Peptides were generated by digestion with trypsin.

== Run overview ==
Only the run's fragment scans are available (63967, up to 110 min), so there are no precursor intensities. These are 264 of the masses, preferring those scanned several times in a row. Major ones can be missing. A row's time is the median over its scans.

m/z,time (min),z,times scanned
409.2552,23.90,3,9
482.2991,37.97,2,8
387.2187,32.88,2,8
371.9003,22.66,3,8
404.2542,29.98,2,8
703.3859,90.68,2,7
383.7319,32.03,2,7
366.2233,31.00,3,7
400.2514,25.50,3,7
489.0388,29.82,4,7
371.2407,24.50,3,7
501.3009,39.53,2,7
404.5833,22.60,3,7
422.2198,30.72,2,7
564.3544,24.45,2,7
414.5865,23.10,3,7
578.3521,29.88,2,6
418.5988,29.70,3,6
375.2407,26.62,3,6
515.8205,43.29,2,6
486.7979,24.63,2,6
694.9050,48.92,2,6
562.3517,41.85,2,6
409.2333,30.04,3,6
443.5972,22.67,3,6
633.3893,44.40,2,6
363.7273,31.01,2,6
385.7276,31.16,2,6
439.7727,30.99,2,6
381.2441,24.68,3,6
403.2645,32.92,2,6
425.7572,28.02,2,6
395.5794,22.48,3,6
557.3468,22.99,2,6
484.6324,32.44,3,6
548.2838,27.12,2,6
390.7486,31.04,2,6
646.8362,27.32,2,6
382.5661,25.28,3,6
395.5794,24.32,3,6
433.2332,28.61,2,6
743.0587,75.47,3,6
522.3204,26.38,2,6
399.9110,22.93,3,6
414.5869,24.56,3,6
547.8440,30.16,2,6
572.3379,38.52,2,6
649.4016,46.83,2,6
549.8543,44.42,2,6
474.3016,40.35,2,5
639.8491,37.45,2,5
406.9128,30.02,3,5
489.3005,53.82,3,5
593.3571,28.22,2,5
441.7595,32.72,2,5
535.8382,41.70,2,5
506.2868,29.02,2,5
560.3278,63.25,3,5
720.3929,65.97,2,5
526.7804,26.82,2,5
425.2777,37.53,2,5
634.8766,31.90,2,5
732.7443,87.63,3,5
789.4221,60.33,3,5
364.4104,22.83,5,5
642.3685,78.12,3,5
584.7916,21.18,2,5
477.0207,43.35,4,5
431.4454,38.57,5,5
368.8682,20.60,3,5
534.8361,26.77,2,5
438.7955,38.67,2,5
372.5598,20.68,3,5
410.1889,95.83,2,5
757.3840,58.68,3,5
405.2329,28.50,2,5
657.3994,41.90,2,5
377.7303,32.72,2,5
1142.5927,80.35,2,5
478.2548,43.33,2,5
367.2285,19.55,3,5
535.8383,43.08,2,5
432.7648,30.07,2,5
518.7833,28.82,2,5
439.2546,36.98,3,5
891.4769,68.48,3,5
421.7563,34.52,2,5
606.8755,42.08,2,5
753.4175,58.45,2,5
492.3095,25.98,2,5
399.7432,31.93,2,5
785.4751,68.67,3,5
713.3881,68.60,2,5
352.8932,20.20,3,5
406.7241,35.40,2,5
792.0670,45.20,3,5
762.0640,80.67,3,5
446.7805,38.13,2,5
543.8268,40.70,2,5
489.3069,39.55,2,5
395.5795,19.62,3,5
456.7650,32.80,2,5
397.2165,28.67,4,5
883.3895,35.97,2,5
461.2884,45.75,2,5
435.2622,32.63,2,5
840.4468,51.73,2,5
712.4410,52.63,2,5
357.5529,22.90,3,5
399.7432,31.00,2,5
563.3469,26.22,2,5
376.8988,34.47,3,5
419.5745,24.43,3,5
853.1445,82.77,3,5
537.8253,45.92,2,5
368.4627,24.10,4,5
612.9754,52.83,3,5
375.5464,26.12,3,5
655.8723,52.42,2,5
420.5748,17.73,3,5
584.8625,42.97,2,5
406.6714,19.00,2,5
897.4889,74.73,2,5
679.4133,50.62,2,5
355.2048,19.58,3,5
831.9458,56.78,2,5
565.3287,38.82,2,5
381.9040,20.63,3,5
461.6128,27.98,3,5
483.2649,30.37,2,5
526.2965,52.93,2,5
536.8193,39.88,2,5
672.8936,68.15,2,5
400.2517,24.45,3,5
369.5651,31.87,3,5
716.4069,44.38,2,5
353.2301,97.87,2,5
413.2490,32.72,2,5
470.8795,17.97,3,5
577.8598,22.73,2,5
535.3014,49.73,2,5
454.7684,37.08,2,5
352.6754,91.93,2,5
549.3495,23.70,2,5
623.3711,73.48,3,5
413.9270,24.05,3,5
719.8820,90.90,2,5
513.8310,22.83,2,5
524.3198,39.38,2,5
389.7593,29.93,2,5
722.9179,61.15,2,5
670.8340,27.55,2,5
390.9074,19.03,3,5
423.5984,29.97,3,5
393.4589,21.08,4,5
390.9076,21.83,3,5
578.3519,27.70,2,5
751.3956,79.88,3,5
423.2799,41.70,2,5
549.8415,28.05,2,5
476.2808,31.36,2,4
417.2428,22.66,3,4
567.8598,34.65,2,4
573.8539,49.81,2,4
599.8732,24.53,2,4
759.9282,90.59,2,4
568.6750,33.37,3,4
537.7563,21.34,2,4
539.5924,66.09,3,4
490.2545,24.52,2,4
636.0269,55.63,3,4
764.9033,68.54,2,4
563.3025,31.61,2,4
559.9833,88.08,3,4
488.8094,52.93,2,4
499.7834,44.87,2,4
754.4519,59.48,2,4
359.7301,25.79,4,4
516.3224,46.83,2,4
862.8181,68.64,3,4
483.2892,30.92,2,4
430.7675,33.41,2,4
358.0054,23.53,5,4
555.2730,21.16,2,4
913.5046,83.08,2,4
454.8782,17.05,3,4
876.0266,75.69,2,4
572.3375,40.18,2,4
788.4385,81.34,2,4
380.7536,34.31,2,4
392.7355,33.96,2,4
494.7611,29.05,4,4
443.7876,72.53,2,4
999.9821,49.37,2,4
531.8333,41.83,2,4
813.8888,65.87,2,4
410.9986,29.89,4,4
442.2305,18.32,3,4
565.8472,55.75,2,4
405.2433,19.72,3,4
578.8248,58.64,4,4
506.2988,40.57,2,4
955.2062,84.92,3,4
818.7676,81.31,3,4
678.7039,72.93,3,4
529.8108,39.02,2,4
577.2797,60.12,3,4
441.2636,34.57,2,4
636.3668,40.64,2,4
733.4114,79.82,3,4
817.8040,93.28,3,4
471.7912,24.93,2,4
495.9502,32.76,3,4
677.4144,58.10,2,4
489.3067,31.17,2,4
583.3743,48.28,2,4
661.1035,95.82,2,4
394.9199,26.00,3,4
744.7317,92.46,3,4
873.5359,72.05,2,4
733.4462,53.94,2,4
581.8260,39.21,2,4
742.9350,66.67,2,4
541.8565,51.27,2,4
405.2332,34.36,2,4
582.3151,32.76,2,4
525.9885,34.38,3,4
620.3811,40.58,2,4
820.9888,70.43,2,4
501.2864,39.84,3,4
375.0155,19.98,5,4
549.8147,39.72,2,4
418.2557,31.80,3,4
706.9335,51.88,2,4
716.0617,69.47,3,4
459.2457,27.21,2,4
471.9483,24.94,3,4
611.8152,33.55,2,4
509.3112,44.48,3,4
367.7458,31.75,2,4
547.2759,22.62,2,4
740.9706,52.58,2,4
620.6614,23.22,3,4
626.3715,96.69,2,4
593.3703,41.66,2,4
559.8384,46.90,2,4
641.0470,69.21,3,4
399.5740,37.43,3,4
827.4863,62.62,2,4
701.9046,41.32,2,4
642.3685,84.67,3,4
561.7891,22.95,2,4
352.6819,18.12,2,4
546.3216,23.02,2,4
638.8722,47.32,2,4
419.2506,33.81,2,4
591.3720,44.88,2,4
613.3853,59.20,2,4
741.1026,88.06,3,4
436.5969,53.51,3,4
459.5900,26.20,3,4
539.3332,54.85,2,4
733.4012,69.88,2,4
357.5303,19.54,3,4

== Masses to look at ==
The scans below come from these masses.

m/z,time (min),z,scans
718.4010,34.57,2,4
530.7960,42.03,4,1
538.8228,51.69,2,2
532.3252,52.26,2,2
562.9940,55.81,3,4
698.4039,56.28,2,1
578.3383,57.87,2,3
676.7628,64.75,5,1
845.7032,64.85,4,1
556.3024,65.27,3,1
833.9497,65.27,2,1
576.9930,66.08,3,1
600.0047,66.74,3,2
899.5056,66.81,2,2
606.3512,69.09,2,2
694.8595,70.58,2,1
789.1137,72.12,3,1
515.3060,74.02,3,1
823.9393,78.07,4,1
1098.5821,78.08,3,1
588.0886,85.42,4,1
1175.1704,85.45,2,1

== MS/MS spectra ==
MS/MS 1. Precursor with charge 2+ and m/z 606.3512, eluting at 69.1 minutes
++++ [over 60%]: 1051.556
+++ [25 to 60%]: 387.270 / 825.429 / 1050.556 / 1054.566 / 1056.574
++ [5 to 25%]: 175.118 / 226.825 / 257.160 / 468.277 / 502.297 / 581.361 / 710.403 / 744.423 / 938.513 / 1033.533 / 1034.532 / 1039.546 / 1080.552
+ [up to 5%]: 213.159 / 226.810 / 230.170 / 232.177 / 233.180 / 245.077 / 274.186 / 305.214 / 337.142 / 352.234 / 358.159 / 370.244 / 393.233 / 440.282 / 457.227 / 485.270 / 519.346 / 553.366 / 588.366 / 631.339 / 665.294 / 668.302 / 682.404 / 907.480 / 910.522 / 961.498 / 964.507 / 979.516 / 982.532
Ranking:
* [+304.2071]-YIEDLVR (99%)
Matched peaks:
175.118,y1
213.159,internal LV
245.077,internal ED
257.160,y2-NH3
274.186,y2
305.214,intact tag
358.159,internal IED
370.244,y3-NH3
387.270,y3
440.282,a1
457.227,internal EDLV
468.277,b1
485.270,y4-NH3
502.297,y4
553.366,a2
581.361,b2
631.339,y5
682.404,a3
710.403,b3
744.423,y6
825.429,b4
910.522,a5
938.513,b5

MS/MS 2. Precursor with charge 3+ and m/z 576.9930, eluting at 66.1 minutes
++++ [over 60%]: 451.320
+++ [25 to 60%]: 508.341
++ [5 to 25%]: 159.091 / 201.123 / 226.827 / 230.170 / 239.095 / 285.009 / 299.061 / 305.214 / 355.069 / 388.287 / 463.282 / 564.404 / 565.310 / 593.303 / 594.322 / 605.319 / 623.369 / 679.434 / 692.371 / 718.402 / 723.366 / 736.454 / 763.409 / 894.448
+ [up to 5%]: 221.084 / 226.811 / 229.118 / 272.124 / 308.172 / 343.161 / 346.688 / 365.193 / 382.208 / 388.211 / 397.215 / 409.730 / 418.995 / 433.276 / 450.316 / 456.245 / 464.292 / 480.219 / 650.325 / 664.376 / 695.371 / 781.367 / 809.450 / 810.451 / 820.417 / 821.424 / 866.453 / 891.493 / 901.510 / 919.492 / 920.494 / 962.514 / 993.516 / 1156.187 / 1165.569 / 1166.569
Ranking:
* LDNLHVAMVGDLK[+304.2071] (99%)
Matched peaks:
201.123,a2
229.118,b2
272.124,internal VGD
305.214,intact tag
308.172,internal HVA
343.161,b3
346.688,b6(2+)
365.193,internal NLH
382.208,b7(2+)
451.320,y1
456.245,b4
480.219,internal DNLH
564.404,y2
565.310,a5
593.303,b5
664.376,a6
679.434,y3
692.371,b6
736.454,y4
763.409,b7
866.453,a8
894.448,b8
993.516,b9
1165.569,b11
1166.569,b11 13C

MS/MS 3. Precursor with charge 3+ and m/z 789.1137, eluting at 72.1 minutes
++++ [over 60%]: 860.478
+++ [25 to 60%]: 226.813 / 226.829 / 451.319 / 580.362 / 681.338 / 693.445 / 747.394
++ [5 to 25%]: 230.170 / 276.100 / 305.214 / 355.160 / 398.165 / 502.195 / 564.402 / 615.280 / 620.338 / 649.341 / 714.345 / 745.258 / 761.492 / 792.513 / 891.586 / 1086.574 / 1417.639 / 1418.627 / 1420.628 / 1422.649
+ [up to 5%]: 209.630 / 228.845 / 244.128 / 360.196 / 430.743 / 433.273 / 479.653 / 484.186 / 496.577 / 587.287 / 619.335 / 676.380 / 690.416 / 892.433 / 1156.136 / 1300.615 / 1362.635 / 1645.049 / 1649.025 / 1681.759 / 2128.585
Ranking:
* [+304.2071]-QGEQIPEQM[+15.9949]IVVLEK[+304.2071] (99%)
Matched peaks:
276.100,internal QM[+15.9949]
305.214,intact tag
355.160,internal PEQ
360.196,internal M[+15.9949]IV
433.273,b1
451.319,y1
502.195,internal PEQM[+15.9949]
580.362,y2
615.280,internal PEQM[+15.9949]I
619.335,b3
693.445,y3
714.345,internal PEQM[+15.9949]IV
747.394,b4
792.513,y4
860.478,b5
891.586,y5
1086.574,b7

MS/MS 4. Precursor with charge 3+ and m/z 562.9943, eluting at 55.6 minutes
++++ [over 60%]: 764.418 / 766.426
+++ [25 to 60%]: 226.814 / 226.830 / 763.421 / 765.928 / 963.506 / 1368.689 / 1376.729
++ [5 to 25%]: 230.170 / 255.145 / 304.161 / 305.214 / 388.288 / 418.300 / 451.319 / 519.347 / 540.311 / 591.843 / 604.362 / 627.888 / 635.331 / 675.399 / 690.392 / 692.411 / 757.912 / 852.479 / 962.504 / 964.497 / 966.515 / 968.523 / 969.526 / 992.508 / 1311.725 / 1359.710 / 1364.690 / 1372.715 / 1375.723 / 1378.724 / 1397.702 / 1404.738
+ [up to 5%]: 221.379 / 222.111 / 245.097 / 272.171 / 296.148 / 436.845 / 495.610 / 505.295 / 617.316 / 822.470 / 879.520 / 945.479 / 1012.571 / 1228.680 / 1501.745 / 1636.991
Ranking:
* [+304.2071]-AEGLFK[+304.2071]EER (90%)
Matched peaks:
304.161,y2
305.214,intact tag
505.295,b2
591.843,y7(2+)
627.888,b6(2+)
675.399,b4
692.411,b7(2+)
822.470,b5
1012.571,y5
1311.725,y8

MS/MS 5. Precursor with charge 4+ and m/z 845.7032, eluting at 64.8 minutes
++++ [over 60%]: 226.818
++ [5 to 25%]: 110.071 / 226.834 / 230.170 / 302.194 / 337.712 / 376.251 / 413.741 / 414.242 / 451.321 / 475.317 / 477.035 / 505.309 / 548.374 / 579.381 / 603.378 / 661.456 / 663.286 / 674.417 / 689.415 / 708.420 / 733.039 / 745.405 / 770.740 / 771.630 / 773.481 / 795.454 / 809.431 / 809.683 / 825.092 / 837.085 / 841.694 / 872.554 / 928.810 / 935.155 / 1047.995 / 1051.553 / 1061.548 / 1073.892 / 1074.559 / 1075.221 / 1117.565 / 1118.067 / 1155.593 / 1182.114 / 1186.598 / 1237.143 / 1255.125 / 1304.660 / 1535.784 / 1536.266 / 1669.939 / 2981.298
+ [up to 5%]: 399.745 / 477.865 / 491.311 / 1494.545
Ranking:
* [+304.2071]-AVQAVVHHNETADRAYELYLSEK[+304.2071]Q (90%)
Matched peaks:
110.071,Imm-H
376.251,b1
475.317,b2
505.309,b7(2+)
579.381,y2
603.378,b3
674.417,b4
708.420,y3
773.481,b5
795.454,y4
872.554,b6
1117.565,y16(2+)
1118.067,y16(2+) 13C

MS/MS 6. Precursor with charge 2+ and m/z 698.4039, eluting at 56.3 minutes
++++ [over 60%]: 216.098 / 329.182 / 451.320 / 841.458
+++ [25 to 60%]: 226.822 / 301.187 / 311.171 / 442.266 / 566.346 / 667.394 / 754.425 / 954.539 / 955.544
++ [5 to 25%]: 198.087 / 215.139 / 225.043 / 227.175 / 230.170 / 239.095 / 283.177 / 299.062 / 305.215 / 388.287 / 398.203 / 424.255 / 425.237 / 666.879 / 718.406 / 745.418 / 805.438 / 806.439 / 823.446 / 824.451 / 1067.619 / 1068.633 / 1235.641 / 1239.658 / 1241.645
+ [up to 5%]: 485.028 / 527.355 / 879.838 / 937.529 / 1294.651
Ranking:
* NTLLLSSTDK[+304.2071] (99%)
Matched peaks:
198.087,b2-H2O
215.139,internal TL
216.098,b2
227.175,internal LL
301.187,a3
305.215,intact tag
311.171,b3-H2O
329.182,b3
424.255,b4-H2O
425.237,b4-NH3
442.266,b4
451.320,y1
566.346,y2
667.394,y3
754.425,y4
823.446,y5-H2O
841.458,y5
954.539,y6
955.544,y6 13C
1067.619,y7

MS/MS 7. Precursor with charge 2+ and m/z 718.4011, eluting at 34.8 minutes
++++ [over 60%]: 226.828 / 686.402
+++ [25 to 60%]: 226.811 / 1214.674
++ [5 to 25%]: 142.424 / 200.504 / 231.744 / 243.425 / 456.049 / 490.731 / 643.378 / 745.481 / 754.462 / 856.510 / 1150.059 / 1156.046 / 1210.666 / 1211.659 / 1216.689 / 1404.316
Ranking: unassigned

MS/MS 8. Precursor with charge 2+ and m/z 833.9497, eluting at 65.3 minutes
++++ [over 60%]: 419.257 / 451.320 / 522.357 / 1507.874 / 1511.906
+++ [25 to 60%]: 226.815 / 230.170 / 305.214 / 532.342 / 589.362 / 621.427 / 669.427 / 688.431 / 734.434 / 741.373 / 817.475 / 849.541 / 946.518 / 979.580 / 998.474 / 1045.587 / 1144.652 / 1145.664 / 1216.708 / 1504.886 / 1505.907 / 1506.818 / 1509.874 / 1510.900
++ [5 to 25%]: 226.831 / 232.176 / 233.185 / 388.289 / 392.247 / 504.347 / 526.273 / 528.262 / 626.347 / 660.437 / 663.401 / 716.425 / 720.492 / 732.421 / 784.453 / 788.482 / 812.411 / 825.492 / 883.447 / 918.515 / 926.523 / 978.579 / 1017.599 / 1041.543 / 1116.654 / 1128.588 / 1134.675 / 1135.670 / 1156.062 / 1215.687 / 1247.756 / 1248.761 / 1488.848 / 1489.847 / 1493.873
Ranking:
* [+304.2071]-SFSDAADFAK[+304.2071] (99%)
Matched peaks:
305.214,intact tag
392.247,b1
451.320,y1
504.347,y2-H2O
522.357,y2
626.347,b3
669.427,y3
741.373,b4
784.453,y4
812.411,b5
883.447,b6
926.523,y6
998.474,b7
1128.588,y8
Likely interfering peptide: [+304.2071]-NLGVEEVVAK[+304.2071], charge 2, m/z 833.50; its peaks: b2 532.342, b3 589.362, y3 621.427, b4 688.431, y4 720.492, b5 817.475, y5 849.541, b6 946.518, y6 978.579, b7 1045.587, y8 1134.675, b8 1144.652, b9 1215.687, y9 1247.756

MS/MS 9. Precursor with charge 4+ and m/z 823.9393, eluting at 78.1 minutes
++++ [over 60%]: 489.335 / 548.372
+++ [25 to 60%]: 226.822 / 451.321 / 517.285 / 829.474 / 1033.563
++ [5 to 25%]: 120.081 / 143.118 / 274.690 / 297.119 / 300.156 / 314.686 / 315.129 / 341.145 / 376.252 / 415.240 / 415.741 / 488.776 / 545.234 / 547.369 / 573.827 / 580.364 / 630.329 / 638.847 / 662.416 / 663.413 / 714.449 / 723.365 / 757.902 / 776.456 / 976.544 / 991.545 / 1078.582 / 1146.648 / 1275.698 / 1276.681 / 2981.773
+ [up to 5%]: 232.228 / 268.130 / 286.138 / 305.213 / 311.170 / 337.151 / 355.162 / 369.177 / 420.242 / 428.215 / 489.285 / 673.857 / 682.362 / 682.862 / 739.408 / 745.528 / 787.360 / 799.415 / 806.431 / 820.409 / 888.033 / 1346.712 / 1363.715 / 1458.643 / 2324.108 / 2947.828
Ranking:
* [+304.2071]-AIPQDFGIEAGVEGQLSPTSSQNNPK[+304.2071] (99%)
Matched peaks:
120.081,Imm-F
268.130,internal GVE-H2O
274.690,y2(2+)
286.138,internal GVE
297.119,internal EGQ-H2O
300.156,internal GIE
305.213,intact tag
315.129,internal EGQ
341.145,internal PQD
376.252,b1
428.215,internal EGQL
451.321,y1
489.335,b2
545.234,internal PQDFG
548.372,y2
630.329,y9-NH3(2+)
638.847,y9(2+)
662.416,y3
682.362,y10(2+)
682.862,y10(2+) 13C
714.449,b4
776.456,y4
829.474,b5
976.544,b6
991.545,y6
1033.563,b7
1078.582,y7
1146.648,b8
1275.698,b9
1276.681,y9
1363.715,y10

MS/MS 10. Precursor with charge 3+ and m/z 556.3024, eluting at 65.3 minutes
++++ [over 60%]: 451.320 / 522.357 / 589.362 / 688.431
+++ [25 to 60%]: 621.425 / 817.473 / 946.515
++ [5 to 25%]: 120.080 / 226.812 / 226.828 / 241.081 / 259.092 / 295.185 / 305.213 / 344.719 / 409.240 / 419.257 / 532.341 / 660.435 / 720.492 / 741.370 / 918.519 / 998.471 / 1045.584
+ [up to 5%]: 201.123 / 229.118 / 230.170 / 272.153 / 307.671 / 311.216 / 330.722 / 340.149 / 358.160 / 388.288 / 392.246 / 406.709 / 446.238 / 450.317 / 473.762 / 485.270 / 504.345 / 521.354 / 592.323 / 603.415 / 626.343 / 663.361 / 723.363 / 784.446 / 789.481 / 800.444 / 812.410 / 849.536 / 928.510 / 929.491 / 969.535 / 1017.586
Same neutral mass as scan 8, in a different charge state and at about the same time. The peaks in common include scan 8's b1, b3, b4, b5, b7, y1, y2 and y4.
Ranking:
* [+304.2071]-SFSDAADFAK[+304.2071] (99%)
Matched peaks:
120.080,Imm-F
305.213,intact tag
392.246,b1
451.320,y1
504.345,y2-H2O
522.357,y2
626.343,b3
723.363,b4-H2O
741.370,b4
784.446,y4
812.410,b5
998.471,b7

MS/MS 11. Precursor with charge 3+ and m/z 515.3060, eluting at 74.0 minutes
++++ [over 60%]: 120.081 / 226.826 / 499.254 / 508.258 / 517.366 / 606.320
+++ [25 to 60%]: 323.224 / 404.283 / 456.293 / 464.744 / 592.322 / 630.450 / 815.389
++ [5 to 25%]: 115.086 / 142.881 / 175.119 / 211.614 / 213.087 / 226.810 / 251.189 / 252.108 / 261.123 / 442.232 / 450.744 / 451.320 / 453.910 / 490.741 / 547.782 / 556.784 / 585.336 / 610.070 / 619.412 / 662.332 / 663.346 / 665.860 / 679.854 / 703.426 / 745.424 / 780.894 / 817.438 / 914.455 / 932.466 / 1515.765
Ranking:
* [+304.2071]-VLIVDDEPLAR (99%)
Matched peaks:
175.119,y1
404.283,b1
456.293,y4
517.366,b2
585.336,y5
630.450,b3
815.389,y7
914.455,y8

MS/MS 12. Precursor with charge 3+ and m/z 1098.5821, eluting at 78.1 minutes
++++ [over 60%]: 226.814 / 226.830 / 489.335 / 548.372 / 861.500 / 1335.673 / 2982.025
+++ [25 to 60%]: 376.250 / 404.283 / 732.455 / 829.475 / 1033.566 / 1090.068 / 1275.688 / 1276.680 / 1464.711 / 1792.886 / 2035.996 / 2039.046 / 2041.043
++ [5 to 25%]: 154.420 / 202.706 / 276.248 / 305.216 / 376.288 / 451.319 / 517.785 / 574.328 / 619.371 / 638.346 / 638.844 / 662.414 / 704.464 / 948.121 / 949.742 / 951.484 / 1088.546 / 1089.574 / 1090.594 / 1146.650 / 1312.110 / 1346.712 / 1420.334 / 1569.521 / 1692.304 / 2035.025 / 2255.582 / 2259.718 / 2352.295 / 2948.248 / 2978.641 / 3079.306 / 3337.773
Ranking:
* [+304.2071]-AIPQDFGIEAGVEGQLSPTSSQNNPK[+304.2071] isolated at M+1 (90%)
Matched peaks:
305.216,intact tag
376.250,b1
451.319,y1
489.335,b2
548.372,y2
638.844,y9(2+)
662.414,y3
829.475,b5
1033.566,b7
1146.650,b8
1275.688,b9
1276.680,y9

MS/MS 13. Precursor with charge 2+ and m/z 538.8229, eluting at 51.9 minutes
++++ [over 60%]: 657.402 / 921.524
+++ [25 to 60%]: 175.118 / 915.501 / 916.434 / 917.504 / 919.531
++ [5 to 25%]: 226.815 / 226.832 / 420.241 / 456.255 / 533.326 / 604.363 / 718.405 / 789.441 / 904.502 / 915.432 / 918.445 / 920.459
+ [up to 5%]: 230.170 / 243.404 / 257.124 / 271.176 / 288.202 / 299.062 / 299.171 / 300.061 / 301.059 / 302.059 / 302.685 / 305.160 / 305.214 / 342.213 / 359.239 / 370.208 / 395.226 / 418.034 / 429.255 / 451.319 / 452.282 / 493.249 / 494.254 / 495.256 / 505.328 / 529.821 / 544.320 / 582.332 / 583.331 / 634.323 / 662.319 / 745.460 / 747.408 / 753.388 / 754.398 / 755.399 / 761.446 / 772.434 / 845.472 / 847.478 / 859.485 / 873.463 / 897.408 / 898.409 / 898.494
Ranking:
* [+304.2071]-DLANAIR (95%)
Matched peaks:
175.118,y1
257.124,internal ANA
271.176,y2-NH3
288.202,y2
299.171,internal LAN
305.214,intact tag
342.213,y3-NH3
359.239,y3
370.208,internal LANA
420.241,b1
456.255,y4-NH3
505.328,a2
529.821,p-H2O(2+)
533.326,b2
544.320,y5
604.363,b3
657.402,y6
718.405,b4
761.446,a5
789.441,b5

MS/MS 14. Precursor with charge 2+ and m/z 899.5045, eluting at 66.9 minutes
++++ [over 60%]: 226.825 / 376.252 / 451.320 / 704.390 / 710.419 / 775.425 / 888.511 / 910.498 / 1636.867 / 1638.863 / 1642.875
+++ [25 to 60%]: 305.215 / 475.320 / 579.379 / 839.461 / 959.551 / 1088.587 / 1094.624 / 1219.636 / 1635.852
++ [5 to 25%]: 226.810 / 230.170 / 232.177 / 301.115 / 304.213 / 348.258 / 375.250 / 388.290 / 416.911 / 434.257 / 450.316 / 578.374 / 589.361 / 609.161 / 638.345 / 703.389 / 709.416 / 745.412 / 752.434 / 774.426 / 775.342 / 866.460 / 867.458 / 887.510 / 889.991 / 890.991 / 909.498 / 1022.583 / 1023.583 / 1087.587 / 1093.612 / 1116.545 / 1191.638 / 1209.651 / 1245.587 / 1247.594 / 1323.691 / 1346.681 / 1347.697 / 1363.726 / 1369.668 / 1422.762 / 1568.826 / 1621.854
Ranking:
* [+304.2071]-AVNDAIAEMQK[+304.2071] (99%)
Matched peaks:
301.115,internal NDA
305.215,intact tag
348.258,a1
376.252,b1
451.320,y1
475.320,b2
579.379,y2
589.361,b3
704.390,b4
710.419,y3
775.425,b5
839.461,y4
888.511,b6
890.991,p-NH3(2+)
910.498,y5
959.551,b7
1023.583,y6
1088.587,b8
1094.624,y7
1191.638,y8-H2O
1209.651,y8
1219.636,b9
1323.691,y9
1347.697,b10
1422.762,y10

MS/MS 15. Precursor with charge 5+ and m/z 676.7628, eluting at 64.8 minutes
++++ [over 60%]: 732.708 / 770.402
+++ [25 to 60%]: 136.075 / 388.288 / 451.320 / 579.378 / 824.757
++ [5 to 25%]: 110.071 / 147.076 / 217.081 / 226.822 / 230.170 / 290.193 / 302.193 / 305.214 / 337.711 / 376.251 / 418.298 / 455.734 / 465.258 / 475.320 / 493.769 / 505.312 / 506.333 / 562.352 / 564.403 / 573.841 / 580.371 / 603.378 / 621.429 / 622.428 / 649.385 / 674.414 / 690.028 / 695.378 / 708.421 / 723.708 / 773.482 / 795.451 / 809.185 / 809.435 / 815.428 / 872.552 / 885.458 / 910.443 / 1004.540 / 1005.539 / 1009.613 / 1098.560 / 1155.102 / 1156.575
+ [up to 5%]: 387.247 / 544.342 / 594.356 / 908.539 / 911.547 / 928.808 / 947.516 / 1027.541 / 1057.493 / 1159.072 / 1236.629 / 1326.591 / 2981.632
The same neutral mass as scan 5, in a different charge state and at about the same time. The peaks in common include scan 5's b3, b4, b5, b6, b7(2+), y2, y3 and y4.
Ranking:
* [+304.2071]-AVQAVVHHNETADRAYELYLSEK[+304.2071]Q (99%)
Matched peaks:
110.071,Imm-H
136.075,Imm-Y
147.076,y1
217.081,internal SE
290.193,y2(2+)
305.214,intact tag
376.251,b1
475.320,b2
505.312,b7(2+)
562.352,y2-NH3
573.841,b8(2+)
579.378,y2
603.378,b3
649.385,internal SEK[+304.2071]
674.414,b4
695.378,b10(2+)
708.421,y3
732.708,b17(3+)
770.402,b18(3+)
773.482,b5
795.451,y4
824.757,b19(3+)
872.552,b6
908.539,y5
1009.613,b7
1098.560,b17(2+)
1155.102,b18(2+)
1236.629,b19(2+)

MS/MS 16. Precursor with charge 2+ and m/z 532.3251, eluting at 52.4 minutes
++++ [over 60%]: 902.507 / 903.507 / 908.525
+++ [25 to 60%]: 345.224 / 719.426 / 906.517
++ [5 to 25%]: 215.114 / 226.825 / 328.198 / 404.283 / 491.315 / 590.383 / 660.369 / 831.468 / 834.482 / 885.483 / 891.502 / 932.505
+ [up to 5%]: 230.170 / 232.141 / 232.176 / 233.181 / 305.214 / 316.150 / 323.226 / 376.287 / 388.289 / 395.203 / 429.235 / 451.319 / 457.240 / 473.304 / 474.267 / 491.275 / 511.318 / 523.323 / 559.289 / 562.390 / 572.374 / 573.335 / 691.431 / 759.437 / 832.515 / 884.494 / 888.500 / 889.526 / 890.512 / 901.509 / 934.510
Ranking:
* [+304.2071]-VSVELGR (90%)
* [+304.2071]-VSVEIGR (5%)
Leucine and isoleucine cannot be told apart here.
Matched peaks (first sequence):
215.114,y2-NH3
232.141,y2
305.214,intact tag
316.150,internal SVE
328.198,y3-NH3
345.224,y3
376.287,a1
404.283,b1
429.235,internal SVEL
457.240,y4-NH3
473.304,b2-H2O
474.267,y4
491.315,b2
523.323,p-H2O(2+)
562.390,a3
572.374,b3-H2O
573.335,y5
590.383,b3
660.369,y6
691.431,a4
719.426,b4
832.515,b5
889.526,b6

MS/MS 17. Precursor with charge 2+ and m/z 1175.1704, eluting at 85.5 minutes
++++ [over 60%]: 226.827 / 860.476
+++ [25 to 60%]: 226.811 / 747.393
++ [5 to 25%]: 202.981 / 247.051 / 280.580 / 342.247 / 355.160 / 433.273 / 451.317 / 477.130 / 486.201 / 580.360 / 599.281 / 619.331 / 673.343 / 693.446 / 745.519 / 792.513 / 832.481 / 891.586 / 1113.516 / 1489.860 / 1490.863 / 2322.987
Against scan 3, the neutral mass is about 15.99 Da lighter. Shared peaks include scan 3's b3, b4, b5, y1, y2, y3, y4 and y5.
Ranking:
* [+304.2071]-QGEQIPEQMIVVLEK[+304.2071] (99%)
Matched peaks:
355.160,internal PEQ
433.273,b1
451.317,y1
486.201,internal PEQM
580.360,y2
599.281,internal PEQMI
619.331,b3
693.446,y3
747.393,b4
792.513,y4
832.481,a5
860.476,b5
891.586,y5
1489.860,y10
1490.863,y10 13C

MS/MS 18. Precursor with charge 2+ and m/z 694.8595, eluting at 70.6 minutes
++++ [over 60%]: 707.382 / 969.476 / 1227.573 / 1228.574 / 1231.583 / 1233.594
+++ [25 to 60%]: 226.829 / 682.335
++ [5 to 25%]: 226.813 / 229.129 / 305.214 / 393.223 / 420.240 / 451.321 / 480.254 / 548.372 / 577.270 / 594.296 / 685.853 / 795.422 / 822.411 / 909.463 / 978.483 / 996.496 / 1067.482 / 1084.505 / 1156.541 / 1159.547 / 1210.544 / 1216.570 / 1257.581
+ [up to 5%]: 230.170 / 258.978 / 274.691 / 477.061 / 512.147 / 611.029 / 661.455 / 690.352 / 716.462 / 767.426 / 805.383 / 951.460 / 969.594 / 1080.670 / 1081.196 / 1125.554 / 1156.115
Ranking:
* [+304.2071]-DFDLNSFAR (99%)
Matched peaks:
229.129,y2-NH3
305.214,intact tag
393.223,y3
420.240,b1
480.254,y4
577.270,y5-NH3
594.296,y5
682.335,b3
685.853,p-H2O(2+)
690.352,y6-NH3
707.382,y6
767.426,a4
795.422,b4
805.383,y7-NH3
822.411,y7
909.463,b5
951.460,y8-H2O
969.476,y8
978.483,b6-H2O
996.496,b6
1125.554,b7-H2O

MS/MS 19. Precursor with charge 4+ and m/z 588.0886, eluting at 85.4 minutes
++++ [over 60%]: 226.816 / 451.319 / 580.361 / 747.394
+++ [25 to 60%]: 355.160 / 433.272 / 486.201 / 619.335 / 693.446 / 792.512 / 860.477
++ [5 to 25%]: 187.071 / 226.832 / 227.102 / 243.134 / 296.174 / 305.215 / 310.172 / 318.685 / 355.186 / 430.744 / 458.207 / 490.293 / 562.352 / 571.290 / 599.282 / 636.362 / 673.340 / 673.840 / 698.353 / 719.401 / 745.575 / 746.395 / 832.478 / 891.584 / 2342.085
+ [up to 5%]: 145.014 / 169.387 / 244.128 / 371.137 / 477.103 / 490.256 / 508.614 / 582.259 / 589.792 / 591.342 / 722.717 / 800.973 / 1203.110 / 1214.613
The same neutral mass as scan 17, at another charge and at about the same time. Recurring here: scan 17's b3, b4, b5, y1, y2, y3, y4 and y5.
Ranking:
* [+304.2071]-QGEQIPEQMIVVLEK[+304.2071] (99%)
Matched peaks:
187.071,internal GE
227.102,internal PE
243.134,internal LE
305.215,intact tag
355.160,internal PEQ
433.272,b1
451.319,y1
486.201,internal PEQM
490.293,b2
562.352,y2-H2O
580.361,y2
591.342,a3
599.282,internal PEQMI
619.335,b3
693.446,y3
698.353,internal PEQMIV
719.401,a4
747.394,b4
792.512,y4
832.478,a5
860.477,b5
891.584,y5

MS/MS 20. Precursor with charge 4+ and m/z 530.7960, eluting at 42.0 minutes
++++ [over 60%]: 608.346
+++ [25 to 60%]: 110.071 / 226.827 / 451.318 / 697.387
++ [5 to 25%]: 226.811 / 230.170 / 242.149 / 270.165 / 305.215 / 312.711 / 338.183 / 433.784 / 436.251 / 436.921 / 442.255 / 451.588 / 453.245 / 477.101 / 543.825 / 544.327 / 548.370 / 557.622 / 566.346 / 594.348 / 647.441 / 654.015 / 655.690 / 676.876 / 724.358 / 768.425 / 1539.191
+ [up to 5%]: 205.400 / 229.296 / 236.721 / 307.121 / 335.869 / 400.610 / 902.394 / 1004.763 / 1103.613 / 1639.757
Ranking:
* [+304.2071]-EK[+304.2071]YGEHAMDK[+304.2071] (99%)
Matched peaks:
110.071,Imm-H
305.215,intact tag
433.784,b2(2+)
451.318,y1
451.588,b6(3+)
453.245,y5(2+)
543.825,b4(2+)
544.327,b4(2+) 13C
566.346,y2
608.346,b5(2+)
676.876,b6(2+)
697.387,y3
768.425,y4

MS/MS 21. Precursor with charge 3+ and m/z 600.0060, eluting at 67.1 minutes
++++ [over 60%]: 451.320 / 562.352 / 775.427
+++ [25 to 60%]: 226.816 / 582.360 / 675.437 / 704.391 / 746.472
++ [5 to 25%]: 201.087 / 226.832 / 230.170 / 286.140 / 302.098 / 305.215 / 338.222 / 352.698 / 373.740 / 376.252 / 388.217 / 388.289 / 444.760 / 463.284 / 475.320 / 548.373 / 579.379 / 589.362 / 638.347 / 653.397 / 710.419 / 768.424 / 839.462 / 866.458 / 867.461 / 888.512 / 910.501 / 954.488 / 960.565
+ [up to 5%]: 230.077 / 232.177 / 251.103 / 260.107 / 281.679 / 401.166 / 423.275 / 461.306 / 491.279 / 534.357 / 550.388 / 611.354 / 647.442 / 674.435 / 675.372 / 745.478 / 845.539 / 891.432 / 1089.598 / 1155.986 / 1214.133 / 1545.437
Same neutral mass as scan 14, at another charge and at about the same time. The peaks in common include scan 14's b4, b5, b6, y1, y2, y3, y4 and y5.
Ranking:
* [+304.2071]-AVNDAIAEMQK[+304.2071] (99%)
Matched peaks:
201.087,internal AE
230.077,internal ND
260.107,internal MQ
281.679,y2-NH3(2+)
305.215,intact tag
376.252,b1
451.320,y1
475.320,b2
562.352,y2-NH3
579.379,y2
589.362,b3
704.391,b4
710.419,y3
775.427,b5
839.462,y4
888.512,b6
910.501,y5

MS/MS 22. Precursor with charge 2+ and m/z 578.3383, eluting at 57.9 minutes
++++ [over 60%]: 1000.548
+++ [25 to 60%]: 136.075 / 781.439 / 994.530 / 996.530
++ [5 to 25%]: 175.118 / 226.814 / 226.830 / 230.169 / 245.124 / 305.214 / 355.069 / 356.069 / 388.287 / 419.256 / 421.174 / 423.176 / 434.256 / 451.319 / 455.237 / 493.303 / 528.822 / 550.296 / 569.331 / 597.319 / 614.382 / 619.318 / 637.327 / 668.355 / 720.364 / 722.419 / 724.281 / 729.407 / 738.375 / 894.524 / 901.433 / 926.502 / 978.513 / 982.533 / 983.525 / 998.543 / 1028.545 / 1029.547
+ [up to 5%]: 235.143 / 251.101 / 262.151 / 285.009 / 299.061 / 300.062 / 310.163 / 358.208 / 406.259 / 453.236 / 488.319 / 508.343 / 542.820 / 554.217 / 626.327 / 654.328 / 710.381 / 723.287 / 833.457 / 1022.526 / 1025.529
Ranking:
* [+304.2071]-EYALLSR (99%)
Matched peaks:
136.075,Imm-Y
175.118,y1
245.124,y2-NH3
262.151,y2
305.214,intact tag
358.208,y3-NH3
406.259,a1
434.256,b1
488.319,y4
569.331,p-H2O(2+)
597.319,b2
668.355,b3
722.419,y6
781.439,b4
894.524,b5

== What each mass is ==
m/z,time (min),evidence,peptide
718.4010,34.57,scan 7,unlabelled
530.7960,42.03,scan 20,[+304.2071]-EK[+304.2071]YGEHAMDK[+304.2071]
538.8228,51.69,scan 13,[+304.2071]-DLANAIR
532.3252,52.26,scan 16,[+304.2071]-VSVELGR
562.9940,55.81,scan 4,[+304.2071]-AEGLFK[+304.2071]EER
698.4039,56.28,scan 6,NTLLLSSTDK[+304.2071]
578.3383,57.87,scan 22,[+304.2071]-EYALLSR
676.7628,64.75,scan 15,[+304.2071]-AVQAVVHHNETADRAYELYLSEK[+304.2071]Q
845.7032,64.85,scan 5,[+304.2071]-AVQAVVHHNETADRAYELYLSEK[+304.2071]Q
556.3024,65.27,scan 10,[+304.2071]-SFSDAADFAK[+304.2071]
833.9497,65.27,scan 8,[+304.2071]-SFSDAADFAK[+304.2071]
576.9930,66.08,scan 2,LDNLHVAMVGDLK[+304.2071]
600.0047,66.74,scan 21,[+304.2071]-AVNDAIAEMQK[+304.2071]
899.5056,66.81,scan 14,[+304.2071]-AVNDAIAEMQK[+304.2071]
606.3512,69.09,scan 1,[+304.2071]-YIEDLVR
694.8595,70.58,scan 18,[+304.2071]-DFDLNSFAR
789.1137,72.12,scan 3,[+304.2071]-QGEQIPEQM[+15.9949]IVVLEK[+304.2071]
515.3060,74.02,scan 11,[+304.2071]-VLIVDDEPLAR
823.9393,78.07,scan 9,[+304.2071]-AIPQDFGIEAGVEGQLSPTSSQNNPK[+304.2071]
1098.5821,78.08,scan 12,[+304.2071]-AIPQDFGIEAGVEGQLSPTSSQNNPK[+304.2071] isolated at M+1
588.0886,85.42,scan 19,[+304.2071]-QGEQIPEQMIVVLEK[+304.2071]
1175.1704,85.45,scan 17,[+304.2071]-QGEQIPEQMIVVLEK[+304.2071]